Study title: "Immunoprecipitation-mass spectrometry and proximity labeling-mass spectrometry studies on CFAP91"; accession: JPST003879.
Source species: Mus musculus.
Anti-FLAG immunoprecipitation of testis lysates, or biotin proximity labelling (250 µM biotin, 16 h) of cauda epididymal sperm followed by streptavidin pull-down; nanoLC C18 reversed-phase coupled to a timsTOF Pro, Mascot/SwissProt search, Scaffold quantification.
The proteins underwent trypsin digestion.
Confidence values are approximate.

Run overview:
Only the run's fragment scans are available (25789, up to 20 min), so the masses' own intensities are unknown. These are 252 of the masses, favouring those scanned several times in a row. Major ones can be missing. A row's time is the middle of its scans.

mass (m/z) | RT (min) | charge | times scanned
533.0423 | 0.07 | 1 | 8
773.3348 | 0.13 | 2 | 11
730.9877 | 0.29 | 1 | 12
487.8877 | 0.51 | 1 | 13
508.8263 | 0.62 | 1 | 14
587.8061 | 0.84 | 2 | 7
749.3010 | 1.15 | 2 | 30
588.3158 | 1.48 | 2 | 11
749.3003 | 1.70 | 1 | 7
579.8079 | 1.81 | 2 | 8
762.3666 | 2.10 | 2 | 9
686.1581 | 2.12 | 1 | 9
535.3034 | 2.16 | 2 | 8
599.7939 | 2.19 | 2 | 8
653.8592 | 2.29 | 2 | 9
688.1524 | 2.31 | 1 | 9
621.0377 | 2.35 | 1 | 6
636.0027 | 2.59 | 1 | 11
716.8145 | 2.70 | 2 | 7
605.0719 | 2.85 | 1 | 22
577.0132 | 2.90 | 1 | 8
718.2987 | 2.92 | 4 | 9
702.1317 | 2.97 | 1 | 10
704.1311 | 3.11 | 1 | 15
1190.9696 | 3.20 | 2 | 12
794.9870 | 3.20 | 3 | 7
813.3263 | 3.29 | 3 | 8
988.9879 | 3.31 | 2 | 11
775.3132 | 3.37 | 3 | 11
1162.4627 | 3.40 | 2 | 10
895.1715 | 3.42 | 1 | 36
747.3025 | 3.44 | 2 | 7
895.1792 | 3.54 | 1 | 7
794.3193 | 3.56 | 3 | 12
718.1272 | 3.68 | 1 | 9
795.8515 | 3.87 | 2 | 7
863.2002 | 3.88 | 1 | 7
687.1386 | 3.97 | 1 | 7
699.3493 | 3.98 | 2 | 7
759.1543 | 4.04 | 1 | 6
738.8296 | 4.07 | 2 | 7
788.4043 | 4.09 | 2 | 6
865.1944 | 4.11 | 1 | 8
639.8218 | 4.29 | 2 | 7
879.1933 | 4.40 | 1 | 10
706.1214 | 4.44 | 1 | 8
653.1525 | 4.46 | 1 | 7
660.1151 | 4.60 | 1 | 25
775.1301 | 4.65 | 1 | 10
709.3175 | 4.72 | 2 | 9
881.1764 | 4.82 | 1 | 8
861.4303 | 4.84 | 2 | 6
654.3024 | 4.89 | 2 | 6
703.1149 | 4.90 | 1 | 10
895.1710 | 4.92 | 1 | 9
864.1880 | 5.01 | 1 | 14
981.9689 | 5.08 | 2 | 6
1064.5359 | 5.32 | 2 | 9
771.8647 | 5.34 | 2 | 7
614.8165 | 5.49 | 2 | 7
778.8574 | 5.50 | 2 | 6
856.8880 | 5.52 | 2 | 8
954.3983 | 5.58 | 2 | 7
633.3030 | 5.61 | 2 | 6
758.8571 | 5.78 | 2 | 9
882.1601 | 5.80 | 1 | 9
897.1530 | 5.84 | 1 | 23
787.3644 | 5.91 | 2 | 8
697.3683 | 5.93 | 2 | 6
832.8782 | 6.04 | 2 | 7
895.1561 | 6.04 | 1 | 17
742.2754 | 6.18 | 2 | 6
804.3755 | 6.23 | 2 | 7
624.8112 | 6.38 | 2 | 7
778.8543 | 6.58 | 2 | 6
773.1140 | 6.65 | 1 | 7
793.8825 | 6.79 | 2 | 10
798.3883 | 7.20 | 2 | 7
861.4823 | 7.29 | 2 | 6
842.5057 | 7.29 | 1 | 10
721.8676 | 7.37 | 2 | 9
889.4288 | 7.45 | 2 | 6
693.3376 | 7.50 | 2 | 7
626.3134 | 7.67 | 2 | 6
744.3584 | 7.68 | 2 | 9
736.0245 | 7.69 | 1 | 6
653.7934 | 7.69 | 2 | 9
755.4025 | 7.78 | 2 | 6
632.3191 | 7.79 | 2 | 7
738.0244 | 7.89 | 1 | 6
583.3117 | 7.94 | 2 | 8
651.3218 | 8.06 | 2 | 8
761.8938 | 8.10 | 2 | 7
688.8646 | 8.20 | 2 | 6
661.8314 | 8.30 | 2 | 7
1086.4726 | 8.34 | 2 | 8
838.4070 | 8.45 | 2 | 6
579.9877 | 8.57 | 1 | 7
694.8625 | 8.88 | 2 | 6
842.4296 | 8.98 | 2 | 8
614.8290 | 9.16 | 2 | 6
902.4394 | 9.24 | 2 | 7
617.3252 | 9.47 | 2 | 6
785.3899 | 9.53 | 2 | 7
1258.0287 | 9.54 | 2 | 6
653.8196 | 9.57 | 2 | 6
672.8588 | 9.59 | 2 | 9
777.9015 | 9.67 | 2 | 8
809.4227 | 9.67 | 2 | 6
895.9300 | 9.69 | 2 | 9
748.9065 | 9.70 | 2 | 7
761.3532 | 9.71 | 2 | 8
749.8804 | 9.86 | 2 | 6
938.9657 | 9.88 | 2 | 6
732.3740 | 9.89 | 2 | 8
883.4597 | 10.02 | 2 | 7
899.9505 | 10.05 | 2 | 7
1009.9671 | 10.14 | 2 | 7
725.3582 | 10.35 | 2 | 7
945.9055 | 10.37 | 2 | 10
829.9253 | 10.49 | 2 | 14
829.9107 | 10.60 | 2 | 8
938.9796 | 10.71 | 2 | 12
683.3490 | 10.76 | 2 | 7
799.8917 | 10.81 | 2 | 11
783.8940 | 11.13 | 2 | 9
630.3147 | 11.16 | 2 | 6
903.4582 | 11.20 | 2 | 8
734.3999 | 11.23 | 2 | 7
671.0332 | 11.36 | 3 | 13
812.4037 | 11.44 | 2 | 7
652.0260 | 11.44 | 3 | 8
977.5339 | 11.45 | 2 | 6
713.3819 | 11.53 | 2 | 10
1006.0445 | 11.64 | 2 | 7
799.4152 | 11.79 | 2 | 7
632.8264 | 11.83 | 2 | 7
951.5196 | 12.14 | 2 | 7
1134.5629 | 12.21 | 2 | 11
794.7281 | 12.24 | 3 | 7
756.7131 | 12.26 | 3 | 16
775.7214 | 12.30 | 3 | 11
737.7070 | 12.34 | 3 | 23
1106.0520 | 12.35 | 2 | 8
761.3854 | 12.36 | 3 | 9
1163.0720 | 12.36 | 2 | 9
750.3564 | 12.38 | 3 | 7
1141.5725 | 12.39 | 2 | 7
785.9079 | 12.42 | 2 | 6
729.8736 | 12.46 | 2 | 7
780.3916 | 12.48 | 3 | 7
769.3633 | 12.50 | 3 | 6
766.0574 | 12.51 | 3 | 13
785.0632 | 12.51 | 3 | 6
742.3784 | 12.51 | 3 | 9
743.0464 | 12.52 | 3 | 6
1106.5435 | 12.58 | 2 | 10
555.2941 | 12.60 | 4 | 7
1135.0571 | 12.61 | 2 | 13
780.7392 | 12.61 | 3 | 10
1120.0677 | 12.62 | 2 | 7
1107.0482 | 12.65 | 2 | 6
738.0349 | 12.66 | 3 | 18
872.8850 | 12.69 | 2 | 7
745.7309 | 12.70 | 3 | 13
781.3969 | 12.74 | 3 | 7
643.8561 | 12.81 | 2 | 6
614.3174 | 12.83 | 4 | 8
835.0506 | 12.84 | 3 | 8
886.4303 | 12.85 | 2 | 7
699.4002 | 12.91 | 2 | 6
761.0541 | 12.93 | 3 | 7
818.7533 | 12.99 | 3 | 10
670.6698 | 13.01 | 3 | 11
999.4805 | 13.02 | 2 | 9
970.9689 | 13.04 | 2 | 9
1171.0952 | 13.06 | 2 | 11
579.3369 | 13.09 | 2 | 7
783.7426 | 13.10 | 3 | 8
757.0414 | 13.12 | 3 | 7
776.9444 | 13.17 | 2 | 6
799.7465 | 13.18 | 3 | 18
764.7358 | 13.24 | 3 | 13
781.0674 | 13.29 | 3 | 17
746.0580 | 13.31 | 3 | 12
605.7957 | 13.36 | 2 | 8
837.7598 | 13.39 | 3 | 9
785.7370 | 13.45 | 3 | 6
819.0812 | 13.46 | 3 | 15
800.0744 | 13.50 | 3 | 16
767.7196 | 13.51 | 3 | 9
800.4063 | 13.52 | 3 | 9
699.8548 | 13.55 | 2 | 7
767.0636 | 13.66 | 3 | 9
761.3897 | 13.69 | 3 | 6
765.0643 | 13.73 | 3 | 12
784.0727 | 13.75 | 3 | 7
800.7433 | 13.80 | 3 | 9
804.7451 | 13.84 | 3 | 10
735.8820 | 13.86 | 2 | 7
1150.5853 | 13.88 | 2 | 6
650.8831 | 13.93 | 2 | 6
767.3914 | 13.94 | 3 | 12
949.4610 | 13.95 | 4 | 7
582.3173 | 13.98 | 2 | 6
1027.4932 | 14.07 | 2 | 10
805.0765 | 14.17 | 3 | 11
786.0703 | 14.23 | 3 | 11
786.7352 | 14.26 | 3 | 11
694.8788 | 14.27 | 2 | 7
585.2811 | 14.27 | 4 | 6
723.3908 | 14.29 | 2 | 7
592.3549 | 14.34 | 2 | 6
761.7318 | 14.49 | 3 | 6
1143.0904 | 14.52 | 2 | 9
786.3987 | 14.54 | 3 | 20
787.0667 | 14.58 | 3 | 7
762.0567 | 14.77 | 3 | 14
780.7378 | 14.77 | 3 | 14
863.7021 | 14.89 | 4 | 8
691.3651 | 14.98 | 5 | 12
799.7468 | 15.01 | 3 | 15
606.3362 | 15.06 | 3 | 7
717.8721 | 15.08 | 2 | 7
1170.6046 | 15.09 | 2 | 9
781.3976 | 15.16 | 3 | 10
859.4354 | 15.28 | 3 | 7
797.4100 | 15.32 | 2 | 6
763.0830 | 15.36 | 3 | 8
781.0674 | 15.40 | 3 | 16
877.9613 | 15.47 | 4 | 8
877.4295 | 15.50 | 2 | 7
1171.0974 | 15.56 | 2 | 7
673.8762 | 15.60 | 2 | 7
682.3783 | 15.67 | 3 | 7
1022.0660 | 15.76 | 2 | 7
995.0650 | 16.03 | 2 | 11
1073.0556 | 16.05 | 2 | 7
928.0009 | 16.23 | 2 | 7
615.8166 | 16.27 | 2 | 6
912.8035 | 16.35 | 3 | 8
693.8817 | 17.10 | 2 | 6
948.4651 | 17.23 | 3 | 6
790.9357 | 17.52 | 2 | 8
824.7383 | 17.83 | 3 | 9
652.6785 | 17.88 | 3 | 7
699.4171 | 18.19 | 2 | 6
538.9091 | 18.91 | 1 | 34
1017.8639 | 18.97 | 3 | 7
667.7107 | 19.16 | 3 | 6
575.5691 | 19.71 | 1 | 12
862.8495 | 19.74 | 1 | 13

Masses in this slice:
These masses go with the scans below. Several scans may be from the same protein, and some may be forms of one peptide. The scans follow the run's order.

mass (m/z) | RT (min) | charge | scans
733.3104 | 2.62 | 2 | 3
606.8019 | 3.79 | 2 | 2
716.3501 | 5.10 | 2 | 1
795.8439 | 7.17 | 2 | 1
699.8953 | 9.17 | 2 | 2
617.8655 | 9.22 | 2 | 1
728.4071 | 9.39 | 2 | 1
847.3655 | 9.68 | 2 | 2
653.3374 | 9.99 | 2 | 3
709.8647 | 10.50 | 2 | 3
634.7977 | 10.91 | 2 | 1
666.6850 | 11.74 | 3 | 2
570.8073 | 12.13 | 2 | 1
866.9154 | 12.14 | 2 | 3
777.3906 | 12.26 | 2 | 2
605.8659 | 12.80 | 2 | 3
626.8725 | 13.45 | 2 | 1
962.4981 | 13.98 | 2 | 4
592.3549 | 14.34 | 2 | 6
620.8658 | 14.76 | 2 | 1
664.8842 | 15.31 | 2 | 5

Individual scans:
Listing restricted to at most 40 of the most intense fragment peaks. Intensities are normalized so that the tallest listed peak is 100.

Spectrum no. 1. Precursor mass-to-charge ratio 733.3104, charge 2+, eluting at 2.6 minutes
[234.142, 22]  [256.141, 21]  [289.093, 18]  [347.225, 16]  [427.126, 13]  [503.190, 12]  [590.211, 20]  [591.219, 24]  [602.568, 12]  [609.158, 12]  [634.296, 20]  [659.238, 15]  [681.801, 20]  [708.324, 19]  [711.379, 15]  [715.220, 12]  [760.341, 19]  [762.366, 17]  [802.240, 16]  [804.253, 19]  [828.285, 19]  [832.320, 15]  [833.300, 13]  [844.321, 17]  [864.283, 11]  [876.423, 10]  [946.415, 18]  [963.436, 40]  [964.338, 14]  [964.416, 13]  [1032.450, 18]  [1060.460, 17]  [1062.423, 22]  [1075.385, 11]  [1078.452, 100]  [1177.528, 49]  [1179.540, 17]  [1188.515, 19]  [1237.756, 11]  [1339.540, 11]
Ion assignments:
- 234.142: y(2) +SK
- 347.225: y(3) +L
- 762.366: y(7)
- 876.423: y(8) +N
- 963.436: y(9) +S
- 1078.452: y(10) +D
- 1177.528: y(11) +V
- 289.093: b(2) +[Carbamidomethyl]-AC[Carbamidomethyl]
- 503.190: b(4) +VD
- 590.211: b(5) +S
- 833.300: b(7) +NE
- 946.415: y(9)-NH3
- 1060.460: y(10)-H2O
Best match: [Carbamidomethyl]-AC[Carbamidomethyl]VDSNENGDLSK 85%
From: Tripeptidyl-peptidase 2 (Tpp2, Q64514)

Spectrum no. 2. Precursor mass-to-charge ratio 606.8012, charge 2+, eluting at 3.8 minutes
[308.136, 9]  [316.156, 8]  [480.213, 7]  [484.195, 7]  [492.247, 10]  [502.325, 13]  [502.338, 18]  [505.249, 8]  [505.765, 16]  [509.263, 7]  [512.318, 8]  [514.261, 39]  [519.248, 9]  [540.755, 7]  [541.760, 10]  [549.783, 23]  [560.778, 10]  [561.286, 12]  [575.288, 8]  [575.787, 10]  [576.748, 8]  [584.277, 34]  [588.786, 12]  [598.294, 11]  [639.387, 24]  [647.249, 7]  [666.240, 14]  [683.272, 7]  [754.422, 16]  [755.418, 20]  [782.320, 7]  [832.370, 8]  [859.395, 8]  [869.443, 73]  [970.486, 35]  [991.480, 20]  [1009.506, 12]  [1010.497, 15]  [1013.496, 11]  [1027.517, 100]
Ion assignments: none
Best match: none found

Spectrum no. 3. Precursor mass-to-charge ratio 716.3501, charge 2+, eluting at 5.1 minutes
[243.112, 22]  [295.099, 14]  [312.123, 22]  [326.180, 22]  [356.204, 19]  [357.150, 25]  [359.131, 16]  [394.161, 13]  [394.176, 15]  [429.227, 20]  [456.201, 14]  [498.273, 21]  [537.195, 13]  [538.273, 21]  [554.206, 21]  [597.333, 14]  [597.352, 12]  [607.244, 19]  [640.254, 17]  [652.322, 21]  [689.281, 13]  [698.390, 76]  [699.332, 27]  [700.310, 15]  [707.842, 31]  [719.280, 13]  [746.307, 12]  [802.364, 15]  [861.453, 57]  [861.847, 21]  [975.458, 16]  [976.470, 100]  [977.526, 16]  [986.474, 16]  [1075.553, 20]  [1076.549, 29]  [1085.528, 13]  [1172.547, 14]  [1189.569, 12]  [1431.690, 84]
Ion assignments:
- 498.273: y(4)
- 597.352: y(5) +V
- 698.390: y(6) +T
- 861.453: y(7) +Y
- 976.470: y(8) +D
- 1075.553: y(9) +V
- 538.273: y(9)++
- 1189.569: y(10) +N
- 652.322: y(11)++ +N
- 243.112: b(2) +[Carbamidomethyl]-AN
- 357.150: b(3) +N
- 1172.547: y(10)-NH3
- 707.842: precursor-NH3++
- 1431.690: precursor
Best match: [Carbamidomethyl]-ANNVDYTVHSVR 85%
From: Tripeptidyl-peptidase 2 (Tpp2, Q64514)

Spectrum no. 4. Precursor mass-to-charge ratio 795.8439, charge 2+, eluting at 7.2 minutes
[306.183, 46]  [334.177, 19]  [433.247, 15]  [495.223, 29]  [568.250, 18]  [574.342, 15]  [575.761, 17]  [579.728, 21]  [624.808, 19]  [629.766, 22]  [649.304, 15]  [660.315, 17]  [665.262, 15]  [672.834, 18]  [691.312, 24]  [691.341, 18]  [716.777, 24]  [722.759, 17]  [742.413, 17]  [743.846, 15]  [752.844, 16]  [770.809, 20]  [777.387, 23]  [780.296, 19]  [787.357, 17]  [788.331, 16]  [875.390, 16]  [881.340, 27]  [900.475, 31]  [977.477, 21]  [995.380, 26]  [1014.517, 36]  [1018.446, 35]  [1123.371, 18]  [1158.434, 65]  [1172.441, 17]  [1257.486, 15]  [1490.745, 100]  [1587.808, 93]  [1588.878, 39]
Ion assignments:
- 665.262: y(5)
- 780.296: y(6) +D
- 881.340: y(7) +T
- 995.380: y(8) +N
- 1158.434: y(9) +Y
- 579.728: y(9)++
- 334.177: b(2) +[Carbamidomethyl]-LY
- 433.247: b(3) +V
- 306.183: a(2)
Best match: [Carbamidomethyl]-LYVYNTDTDNC[Carbamidomethyl]R 70%
From: Golgi reassembly-stacking protein 2 (Gorasp2, Q99JX3), if the peptide is right

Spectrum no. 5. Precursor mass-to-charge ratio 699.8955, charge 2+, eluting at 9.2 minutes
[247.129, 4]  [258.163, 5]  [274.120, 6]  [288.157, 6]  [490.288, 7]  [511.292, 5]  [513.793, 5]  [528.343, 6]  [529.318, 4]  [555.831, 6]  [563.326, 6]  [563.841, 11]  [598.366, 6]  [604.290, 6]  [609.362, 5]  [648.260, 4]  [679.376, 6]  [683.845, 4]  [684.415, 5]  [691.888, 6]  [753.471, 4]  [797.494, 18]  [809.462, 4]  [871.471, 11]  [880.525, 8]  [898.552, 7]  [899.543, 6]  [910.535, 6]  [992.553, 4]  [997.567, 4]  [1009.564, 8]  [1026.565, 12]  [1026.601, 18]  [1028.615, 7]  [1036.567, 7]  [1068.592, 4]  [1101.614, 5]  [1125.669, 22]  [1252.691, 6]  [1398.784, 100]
Ion assignments:
- 684.415: y(6)
- 797.494: y(7) +L
- 898.552: y(8) +T
- 1026.601: y(9) +Q
- 1125.669: y(10) +V
- 274.120: b(2) +SW
- 871.471: b(7)
- 1252.691: b(11)
- 511.292: y(5)-NH3
- 880.525: y(8)-H2O
- 1009.564: y(9)-NH3
- 1398.784: precursor
Best match: SWVQTLRPVNAK 99%
From: Tripeptidyl-peptidase 2 (Tpp2, Q64514)

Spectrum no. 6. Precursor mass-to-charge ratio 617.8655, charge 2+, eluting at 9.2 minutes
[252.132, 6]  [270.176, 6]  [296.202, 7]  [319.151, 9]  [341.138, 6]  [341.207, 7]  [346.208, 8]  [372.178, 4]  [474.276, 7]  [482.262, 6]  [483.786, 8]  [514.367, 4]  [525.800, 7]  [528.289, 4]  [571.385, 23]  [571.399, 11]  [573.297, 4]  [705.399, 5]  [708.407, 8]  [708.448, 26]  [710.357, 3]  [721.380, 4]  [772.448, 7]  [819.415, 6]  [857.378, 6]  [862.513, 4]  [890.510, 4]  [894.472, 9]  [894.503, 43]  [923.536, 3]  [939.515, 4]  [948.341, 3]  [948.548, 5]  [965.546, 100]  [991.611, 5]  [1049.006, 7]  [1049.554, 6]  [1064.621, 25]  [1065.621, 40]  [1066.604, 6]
Ion assignments:
- 514.367: y(4)
- 571.399: y(5) +G
- 708.448: y(6) +H
- 894.503: y(8) +GE
- 965.546: y(9) +A
- 1064.621: y(10) +V
- 270.176: b(2) +[Carbamidomethyl]-LV
- 474.276: b(9)++
- 346.208: y(6)-NH3++
Best match: [Carbamidomethyl]-LVAGEHGLIIR 85%
From: Nardilysin (Nrdc, Q8BHG1)

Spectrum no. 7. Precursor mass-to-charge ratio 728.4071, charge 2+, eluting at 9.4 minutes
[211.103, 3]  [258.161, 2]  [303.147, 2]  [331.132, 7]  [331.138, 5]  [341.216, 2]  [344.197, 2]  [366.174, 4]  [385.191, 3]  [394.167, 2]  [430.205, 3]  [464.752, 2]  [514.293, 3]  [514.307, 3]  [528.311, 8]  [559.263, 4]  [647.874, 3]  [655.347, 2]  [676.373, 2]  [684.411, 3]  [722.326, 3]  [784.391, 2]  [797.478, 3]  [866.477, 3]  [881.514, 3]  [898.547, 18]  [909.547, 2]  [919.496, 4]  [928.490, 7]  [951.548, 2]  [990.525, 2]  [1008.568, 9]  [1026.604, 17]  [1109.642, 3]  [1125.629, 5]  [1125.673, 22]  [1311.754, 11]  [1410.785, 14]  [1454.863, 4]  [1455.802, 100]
Compared with scan 5, this peptide measures about 57.02 Da heavier. Shared peaks include that scan's y(6), y(8), y(9) and y(10). Shifted by that mass: scan 5's b(2) to 331.138, b(7) to 928.490.
Ion assignments:
- 528.311: y(5)
- 684.411: y(6) +R
- 898.547: y(8) +TL
- 1026.604: y(9) +Q
- 1125.673: y(10) +V
- 1311.754: y(11) +W
- 331.138: b(2) +[Carbamidomethyl]-SW
- 430.205: b(3) +V
- 928.490: b(7)
- 464.752: b(7)++
- 655.347: b(11)++
- 881.514: y(8)-NH3
- 647.874: y(11)-NH3++
- 303.147: a(2)
- 1455.802: precursor
Best match: [Carbamidomethyl]-SWVQTLRPVNAK 80%
From: Tripeptidyl-peptidase 2 (Tpp2, Q64514), if the peptide is right

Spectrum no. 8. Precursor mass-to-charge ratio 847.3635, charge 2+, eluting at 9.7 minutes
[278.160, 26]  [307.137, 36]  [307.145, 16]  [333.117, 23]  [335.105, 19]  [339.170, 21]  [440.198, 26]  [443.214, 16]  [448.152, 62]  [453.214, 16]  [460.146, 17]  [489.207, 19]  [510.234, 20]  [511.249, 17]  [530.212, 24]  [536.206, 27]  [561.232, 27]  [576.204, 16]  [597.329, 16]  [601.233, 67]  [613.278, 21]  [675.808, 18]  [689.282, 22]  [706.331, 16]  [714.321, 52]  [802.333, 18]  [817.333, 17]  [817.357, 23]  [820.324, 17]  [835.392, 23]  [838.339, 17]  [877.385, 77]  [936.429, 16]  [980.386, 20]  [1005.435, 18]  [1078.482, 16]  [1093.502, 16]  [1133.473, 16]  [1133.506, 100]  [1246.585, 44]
Ion assignments:
- 601.233: y(5)
- 714.321: y(6) +I
- 877.385: y(7) +Y
- 1005.435: y(8) +Q
- 1133.506: y(10) +GA
- 1246.585: y(11) +L
- 333.117: b(3) +C[Carbamidomethyl]TA
- 448.152: b(4) +D
- 561.232: b(5) +L
- 689.282: b(7) +GA
- 817.357: b(8) +Q
- 1093.502: b(10) +YI
Best match: C[Carbamidomethyl]TADLGAQYITC[Carbamidomethyl]SPH 99%
From: Renalase (Rnls, A7RDN6)

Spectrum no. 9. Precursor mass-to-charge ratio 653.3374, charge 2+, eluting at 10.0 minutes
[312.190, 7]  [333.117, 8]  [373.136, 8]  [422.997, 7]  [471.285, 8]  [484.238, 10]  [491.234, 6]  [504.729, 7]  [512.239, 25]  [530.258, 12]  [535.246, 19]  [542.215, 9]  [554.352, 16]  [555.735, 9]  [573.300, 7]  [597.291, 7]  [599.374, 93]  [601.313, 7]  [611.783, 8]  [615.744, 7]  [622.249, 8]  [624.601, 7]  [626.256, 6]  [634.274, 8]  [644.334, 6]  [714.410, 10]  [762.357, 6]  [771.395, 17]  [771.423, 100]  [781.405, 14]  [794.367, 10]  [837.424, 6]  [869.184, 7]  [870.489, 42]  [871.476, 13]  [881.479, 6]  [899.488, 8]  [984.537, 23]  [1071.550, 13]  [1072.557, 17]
Ion assignments:
- 599.374: y(5)
- 714.410: y(6) +D
- 771.423: y(7) +G
- 870.489: y(8) +V
- 984.537: y(9) +N
- 1071.550: y(10) +S
- 535.246: b(5)
- 601.313: y(11)-NH3++
- 644.334: precursor-H2O++
Best match: SFSNVGDPEIIK 99%
From: Nardilysin (Nrdc, Q8BHG1)

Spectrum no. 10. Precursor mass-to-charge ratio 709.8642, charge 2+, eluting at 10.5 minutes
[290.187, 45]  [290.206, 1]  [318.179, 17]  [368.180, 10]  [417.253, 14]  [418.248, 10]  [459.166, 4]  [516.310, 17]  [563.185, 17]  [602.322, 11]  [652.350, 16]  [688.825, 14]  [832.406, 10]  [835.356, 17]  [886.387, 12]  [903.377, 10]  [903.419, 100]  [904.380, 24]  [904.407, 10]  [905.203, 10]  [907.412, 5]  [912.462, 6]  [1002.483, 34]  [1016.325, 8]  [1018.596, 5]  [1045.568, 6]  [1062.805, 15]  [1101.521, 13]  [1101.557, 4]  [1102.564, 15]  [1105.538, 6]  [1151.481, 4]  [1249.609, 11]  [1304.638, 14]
Ion assignments:
- 903.419: y(8)
- 1002.483: y(9) +V
- 1101.557: y(10) +V
- 318.179: b(2) +[Carbamidomethyl]-LF
- 417.253: b(3) +V
- 516.310: b(4) +V
- 886.387: y(8)-NH3
- 290.187: a(2)
Best match: [Carbamidomethyl]-LFVVPTDESQAR 35%
From: 5'-3' exonuclease PLD3 (Pld3, O35405), if the peptide is right

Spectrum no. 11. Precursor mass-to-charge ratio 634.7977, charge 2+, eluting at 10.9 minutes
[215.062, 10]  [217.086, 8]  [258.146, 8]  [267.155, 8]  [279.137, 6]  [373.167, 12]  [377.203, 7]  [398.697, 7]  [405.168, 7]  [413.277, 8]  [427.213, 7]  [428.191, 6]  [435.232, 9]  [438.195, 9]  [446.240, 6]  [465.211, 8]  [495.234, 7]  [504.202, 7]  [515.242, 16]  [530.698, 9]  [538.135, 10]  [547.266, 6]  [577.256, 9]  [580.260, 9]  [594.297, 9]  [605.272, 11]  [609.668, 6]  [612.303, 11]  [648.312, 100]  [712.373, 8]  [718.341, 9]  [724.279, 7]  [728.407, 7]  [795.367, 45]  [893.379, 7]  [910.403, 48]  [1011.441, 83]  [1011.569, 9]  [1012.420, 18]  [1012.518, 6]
Ion assignments:
- 648.312: y(6)
- 795.367: y(7) +F
- 910.403: y(8) +D
- 1011.441: y(9) +T
- 258.146: b(3) +GTV
- 718.341: b(7)
- 893.379: y(8)-NH3
Best match: GTVTDFPGFDGR 90%
From: Annexin A5 (Anxa5, P48036)

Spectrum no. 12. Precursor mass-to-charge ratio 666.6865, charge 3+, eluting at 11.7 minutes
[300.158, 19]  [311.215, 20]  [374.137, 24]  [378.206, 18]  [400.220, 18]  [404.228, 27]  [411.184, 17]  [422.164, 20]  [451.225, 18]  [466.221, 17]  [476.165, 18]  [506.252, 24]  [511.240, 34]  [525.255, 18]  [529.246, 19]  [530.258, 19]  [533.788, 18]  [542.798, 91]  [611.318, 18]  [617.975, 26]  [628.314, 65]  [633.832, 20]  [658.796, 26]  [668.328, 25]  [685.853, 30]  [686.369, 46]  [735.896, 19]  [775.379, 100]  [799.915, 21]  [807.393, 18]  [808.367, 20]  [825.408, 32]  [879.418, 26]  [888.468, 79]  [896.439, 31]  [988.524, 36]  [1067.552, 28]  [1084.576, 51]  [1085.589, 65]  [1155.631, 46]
Ion assignments:
- 404.228: y(4)
- 628.314: y(6) +SH
- 775.379: y(7) +F
- 888.468: y(8) +I
- 1084.576: y(10) +PV
- 542.798: y(10)++
- 1155.631: y(11) +A
- 685.853: y(13)++ +SQ
- 799.915: y(15)++ +EV
- 400.220: b(3) +[Carbamidomethyl]-QTL
- 1067.552: y(10)-NH3
- 533.788: y(10)-H2O++
- 633.832: y(12)-NH3++
- 825.408: b(7)-H2O
- 896.439: b(8)-H2O
- 1085.589: y(10) isotope
Best match: [Carbamidomethyl]-QTLEVSQAPVIFSHSAAR 35%
From: Dipeptidase 3 (Dpep3, Q9DA79), if the peptide is right

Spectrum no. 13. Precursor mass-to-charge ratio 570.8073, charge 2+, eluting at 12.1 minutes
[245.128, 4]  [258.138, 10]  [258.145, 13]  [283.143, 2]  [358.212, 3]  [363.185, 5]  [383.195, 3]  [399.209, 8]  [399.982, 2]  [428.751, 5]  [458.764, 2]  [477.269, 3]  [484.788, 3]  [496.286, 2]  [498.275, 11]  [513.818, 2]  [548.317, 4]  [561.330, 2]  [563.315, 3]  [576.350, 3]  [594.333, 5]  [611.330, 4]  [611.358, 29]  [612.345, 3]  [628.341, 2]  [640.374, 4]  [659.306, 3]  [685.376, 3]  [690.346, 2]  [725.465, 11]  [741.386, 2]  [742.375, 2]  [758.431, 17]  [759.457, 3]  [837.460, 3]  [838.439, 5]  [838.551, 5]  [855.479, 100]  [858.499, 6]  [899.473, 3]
Ion assignments:
- 399.209: y(3) +SHR
- 498.275: y(4) +V
- 611.358: y(5) +I
- 758.431: y(6) +F
- 855.479: y(7) +P
- 484.788: y(8)++ +L
- 383.195: b(3) +[Carbamidomethyl]-DLP
- 594.333: y(5)-NH3
- 837.460: y(7)-H2O
- 258.145: a(2)
- 245.128: int(PF)
- 358.212: int(LPF)
Best match: [Carbamidomethyl]-DLPFIVSHR 80%; alternatively D[Carbamidomethyl]LPFIVSHR 10%
From: Tripeptidyl-peptidase 2 (Tpp2, Q64514)

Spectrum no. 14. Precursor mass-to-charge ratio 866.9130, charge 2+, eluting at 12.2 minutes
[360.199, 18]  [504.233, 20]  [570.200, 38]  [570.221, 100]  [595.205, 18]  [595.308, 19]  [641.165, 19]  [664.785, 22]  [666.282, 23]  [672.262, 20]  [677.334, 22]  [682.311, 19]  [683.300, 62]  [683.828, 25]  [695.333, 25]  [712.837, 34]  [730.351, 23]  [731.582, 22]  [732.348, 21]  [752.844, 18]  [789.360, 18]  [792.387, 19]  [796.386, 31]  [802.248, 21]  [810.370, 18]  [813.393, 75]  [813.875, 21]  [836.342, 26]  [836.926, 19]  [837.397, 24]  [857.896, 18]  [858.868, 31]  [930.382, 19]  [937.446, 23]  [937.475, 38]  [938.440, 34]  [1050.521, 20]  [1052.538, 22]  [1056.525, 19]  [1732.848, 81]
Ion assignments:
- 360.199: y(3) +ANR
- 695.333: y(6) +TSF
- 937.446: y(8) +QN
- 1050.521: y(9) +I
- 570.221: b(4)
- 683.300: b(5) +L
- 796.386: b(6) +I
- 677.334: y(6)-H2O
- 712.837: y(12)-NH3++
- 857.896: precursor-H2O++
Best match: [Carbamidomethyl]-AYDYLIQNTSFANR 35%
From: Tripeptidyl-peptidase 2 (Tpp2, Q64514), if the peptide is right

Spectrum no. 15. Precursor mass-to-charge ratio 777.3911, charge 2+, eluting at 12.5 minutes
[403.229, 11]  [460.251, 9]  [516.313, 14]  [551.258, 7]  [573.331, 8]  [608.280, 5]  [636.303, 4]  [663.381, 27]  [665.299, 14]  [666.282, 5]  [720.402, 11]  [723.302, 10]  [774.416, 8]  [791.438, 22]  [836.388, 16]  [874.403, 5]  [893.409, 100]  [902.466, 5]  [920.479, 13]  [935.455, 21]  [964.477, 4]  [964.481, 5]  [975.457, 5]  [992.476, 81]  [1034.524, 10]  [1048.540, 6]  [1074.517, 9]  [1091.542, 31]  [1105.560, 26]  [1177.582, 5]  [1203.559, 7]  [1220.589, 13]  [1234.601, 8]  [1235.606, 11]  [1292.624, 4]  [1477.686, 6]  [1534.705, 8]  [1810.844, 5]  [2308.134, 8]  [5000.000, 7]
Ion assignments:
- 666.282: y(6)
- 723.302: y(7) +G
- 992.476: y(9) +LR
- 1091.542: y(10) +V
- 1292.624: b(12)
- 975.457: y(9)-NH3
- 1074.517: y(10)-NH3
Best match: DFISVLRGMDGTSR 85%
From: RRP15-like protein (Rrp15, Q9CYX7)

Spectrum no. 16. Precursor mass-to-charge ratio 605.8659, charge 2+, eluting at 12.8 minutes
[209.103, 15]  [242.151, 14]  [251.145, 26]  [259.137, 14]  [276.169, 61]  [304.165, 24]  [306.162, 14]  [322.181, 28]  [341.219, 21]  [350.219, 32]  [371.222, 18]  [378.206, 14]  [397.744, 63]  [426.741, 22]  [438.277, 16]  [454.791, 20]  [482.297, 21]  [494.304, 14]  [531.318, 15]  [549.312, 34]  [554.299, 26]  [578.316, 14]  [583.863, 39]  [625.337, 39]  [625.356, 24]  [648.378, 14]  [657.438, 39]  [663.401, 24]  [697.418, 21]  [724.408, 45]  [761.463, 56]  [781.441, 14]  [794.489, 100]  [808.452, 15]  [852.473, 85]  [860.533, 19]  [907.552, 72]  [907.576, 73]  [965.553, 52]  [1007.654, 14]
Ion assignments:
- 657.438: y(6)
- 794.489: y(7) +H
- 397.744: y(7)++
- 907.576: y(8) +L
- 304.165: b(2) +[Carbamidomethyl]-FV
- 554.299: b(4) +LH
- 625.337: b(5) +A
- 724.408: b(6) +V
- 852.473: b(7) +Q
- 426.741: b(7)++
- 965.553: b(8) +L
- 276.169: a(2)
- 209.103: int(HA)
- 242.151: int(QL)
- 341.219: int(VQL)
- 350.219: int(VLH)
Best match: [Carbamidomethyl]-FVLHAVQLVK 45%
From: Tripeptidyl-peptidase 2 (Tpp2, Q64514), if the peptide is right

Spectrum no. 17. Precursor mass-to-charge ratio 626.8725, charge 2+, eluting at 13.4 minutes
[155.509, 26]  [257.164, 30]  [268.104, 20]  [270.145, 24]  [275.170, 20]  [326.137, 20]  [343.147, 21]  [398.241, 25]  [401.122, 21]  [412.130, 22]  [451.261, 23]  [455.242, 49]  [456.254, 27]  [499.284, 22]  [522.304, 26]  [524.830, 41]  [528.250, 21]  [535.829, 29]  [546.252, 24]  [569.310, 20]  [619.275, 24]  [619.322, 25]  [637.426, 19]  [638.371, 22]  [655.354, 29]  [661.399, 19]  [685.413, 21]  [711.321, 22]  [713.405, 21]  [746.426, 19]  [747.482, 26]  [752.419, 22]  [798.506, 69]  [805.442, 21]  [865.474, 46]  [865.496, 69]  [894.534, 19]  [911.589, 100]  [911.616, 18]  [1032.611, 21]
Ion assignments:
- 275.170: y(2) +QK
- 685.413: y(6)
- 798.506: y(7) +I
- 911.589: y(8) +L
- 524.830: y(9)++ +H
- 455.242: b(3) +[Carbamidomethyl]-FHL
- 655.354: b(5) +IS
- 752.419: b(6) +P
- 865.496: b(7) +L
Best match: [Carbamidomethyl]-FHLISPLIQK 85%
From: Nardilysin (Nrdc, Q8BHG1)

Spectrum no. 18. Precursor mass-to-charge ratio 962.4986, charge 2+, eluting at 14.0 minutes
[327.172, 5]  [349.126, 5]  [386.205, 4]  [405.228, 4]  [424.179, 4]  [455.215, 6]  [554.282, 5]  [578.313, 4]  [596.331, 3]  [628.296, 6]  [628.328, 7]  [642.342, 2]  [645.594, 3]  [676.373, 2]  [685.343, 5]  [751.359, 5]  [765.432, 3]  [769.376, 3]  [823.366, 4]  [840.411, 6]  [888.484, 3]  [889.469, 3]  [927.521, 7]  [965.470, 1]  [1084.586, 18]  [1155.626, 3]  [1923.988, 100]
Ion assignments:
- 628.328: y(6)
- 888.484: y(8) +IF
- 1084.586: y(10) +PV
- 1155.626: y(11) +A
- 578.313: y(11)++
- 642.342: y(12)++ +Q
- 455.215: b(4)
- 554.282: b(5) +V
- 769.376: b(7) +SQ
- 840.411: b(8) +A
- 751.359: b(7)-H2O
- 1923.988: precursor
- 386.205: int(VSQA)
Best match: [Gln->pyro-Glu]-QTLEVSQAPVIFSHSAAR 90%
From: Dipeptidase 3 (Dpep3, Q9DA79)

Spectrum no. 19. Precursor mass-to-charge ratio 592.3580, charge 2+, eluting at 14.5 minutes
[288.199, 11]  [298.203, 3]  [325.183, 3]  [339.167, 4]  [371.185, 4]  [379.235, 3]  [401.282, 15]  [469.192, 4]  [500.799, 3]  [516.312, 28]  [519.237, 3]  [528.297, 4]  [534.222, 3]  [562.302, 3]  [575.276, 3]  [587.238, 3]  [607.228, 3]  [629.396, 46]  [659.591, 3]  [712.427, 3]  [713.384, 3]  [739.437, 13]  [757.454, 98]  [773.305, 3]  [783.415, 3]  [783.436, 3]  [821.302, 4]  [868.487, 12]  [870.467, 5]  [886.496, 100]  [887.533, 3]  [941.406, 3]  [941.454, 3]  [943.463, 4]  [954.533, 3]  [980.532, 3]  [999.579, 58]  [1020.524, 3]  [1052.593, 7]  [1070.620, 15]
Ion assignments:
- 288.199: y(2) +IR
- 401.282: y(3) +L
- 516.312: y(4) +D
- 629.396: y(5) +I
- 757.454: y(6) +Q
- 379.235: y(6)++
- 886.496: y(7) +E
- 999.579: y(8) +L
- 1070.620: y(9) +A
- 783.415: b(7)
- 739.437: y(6)-H2O
- 868.487: y(7)-H2O
- 1052.593: y(9)-H2O
Best match: LALEQIDLIR 99%
From: Dipeptidase 3 (Dpep3, Q9DA79)

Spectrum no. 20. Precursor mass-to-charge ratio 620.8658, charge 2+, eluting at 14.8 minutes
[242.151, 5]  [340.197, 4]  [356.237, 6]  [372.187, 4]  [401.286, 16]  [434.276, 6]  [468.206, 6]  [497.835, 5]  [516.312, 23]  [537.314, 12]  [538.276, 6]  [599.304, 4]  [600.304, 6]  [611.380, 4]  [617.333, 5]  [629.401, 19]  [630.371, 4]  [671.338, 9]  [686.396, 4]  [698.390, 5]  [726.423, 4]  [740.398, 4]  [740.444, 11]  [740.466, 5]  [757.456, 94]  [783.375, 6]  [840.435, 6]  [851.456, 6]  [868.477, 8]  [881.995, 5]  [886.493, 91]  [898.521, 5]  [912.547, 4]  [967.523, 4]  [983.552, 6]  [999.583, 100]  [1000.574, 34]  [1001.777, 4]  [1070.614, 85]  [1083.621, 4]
Against scan 19, this peptide measures about 57.02 Da heavier. The peaks in common include that scan's y(3), y(4), y(5), y(6), y(7), y(8) and y(9). Shifted by that mass: that scan's b(7) to 840.435.
Ion assignments:
- 401.286: y(3) +LIR
- 516.312: y(4) +D
- 629.401: y(5) +I
- 757.456: y(6) +Q
- 886.493: y(7) +E
- 999.583: y(8) +L
- 1070.614: y(9) +A
- 242.151: b(2) +[Carbamidomethyl]-LA
- 840.435: b(7)
- 611.380: y(5)-H2O
- 740.444: y(6)-NH3
- 868.477: y(7)-H2O
Best match: [Carbamidomethyl]-LALEQIDLIR 85%
From: Dipeptidase 3 (Dpep3, Q9DA79)

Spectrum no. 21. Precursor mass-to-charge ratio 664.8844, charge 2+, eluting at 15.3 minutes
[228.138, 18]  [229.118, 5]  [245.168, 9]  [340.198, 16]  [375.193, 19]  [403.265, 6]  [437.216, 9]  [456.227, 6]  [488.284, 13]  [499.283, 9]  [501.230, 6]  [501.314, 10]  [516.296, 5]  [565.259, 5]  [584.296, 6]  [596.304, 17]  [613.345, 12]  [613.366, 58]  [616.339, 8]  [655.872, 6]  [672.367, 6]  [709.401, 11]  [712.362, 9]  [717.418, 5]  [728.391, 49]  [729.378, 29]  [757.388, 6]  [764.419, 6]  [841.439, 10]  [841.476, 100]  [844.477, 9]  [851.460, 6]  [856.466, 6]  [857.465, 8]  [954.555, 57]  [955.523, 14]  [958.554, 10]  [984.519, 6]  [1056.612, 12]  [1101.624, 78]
Ion assignments:
- 613.366: y(6)
- 728.391: y(7) +D
- 841.476: y(8) +I
- 954.555: y(9) +I
- 1101.624: y(10) +F
- 228.138: b(2) +[Carbamidomethyl]-GL
- 488.284: b(4) +FI
- 984.519: b(9)
- 499.283: y(5)-NH3
- 655.872: precursor-H2O++
- 229.118: int(ID)
Best match: [Carbamidomethyl]-GLFIIDPNGVVK 65%
From: Thioredoxin-dependent peroxide reductase, mitochondrial (Prdx3, P20108), if the peptide is right

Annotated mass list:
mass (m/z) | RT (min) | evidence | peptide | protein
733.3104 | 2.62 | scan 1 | [Carbamidomethyl]-AC[Carbamidomethyl]VDSNENGDLSK | Tpp2
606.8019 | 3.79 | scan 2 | no label | -
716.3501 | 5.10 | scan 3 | [Carbamidomethyl]-ANNVDYTVHSVR | Tpp2
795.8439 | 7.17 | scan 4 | [Carbamidomethyl]-LYVYNTDTDNC[Carbamidomethyl]R (uncertain) | Gorasp2, if the peptide is right
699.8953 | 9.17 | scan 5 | SWVQTLRPVNAK | Tpp2
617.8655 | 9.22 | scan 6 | [Carbamidomethyl]-LVAGEHGLIIR | Nrdc
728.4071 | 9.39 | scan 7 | [Carbamidomethyl]-SWVQTLRPVNAK (uncertain) | Tpp2, if the peptide is right
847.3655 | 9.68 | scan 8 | C[Carbamidomethyl]TADLGAQYITC[Carbamidomethyl]SPH | Rnls
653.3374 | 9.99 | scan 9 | SFSNVGDPEIIK | Nrdc
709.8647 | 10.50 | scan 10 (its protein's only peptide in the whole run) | [Carbamidomethyl]-LFVVPTDESQAR (only a guess) | Pld3, if the peptide is right (rests on one peptide)
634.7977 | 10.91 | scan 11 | GTVTDFPGFDGR | Anxa5
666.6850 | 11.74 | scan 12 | [Carbamidomethyl]-QTLEVSQAPVIFSHSAAR (only a guess) | Dpep3, if the peptide is right
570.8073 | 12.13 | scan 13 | [Carbamidomethyl]-DLPFIVSHR (site uncertain) | Tpp2
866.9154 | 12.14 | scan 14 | [Carbamidomethyl]-AYDYLIQNTSFANR (only a guess) | Tpp2, if the peptide is right
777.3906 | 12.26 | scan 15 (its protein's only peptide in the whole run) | DFISVLRGMDGTSR | Rrp15 (rests on one peptide)
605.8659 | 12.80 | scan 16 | [Carbamidomethyl]-FVLHAVQLVK (only a guess) | Tpp2, if the peptide is right
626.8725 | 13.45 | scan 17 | [Carbamidomethyl]-FHLISPLIQK | Nrdc
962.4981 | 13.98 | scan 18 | [Gln->pyro-Glu]-QTLEVSQAPVIFSHSAAR | Dpep3
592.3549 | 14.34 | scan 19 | LALEQIDLIR | Dpep3
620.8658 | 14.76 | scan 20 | [Carbamidomethyl]-LALEQIDLIR | Dpep3
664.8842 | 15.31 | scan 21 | [Carbamidomethyl]-GLFIIDPNGVVK (uncertain) | Prdx3, if the peptide is right

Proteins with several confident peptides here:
- Scans 1, 3, 5 and 13: 4 peptides of Tripeptidyl-peptidase 2 (Tpp2, Q64514). These scans cover residues 208-220, 468-479, 792-803 and 905-913 of its 1262 residues. Scans 7, 14 and 16 may belong here too.
- Scans 6, 9 and 17: 3 peptides of Nardilysin (Nrdc, Q8BHG1). These scans cover residues 91-102, 719-728 and 763-773 of its 1161 residues.
- Scans 18, 19 and 20: 2 peptides of Dipeptidase 3 (Dpep3, Q9DA79). These scans cover residues 153-162 and 274-291 of its 493 residues. Scan 12 may belong here too.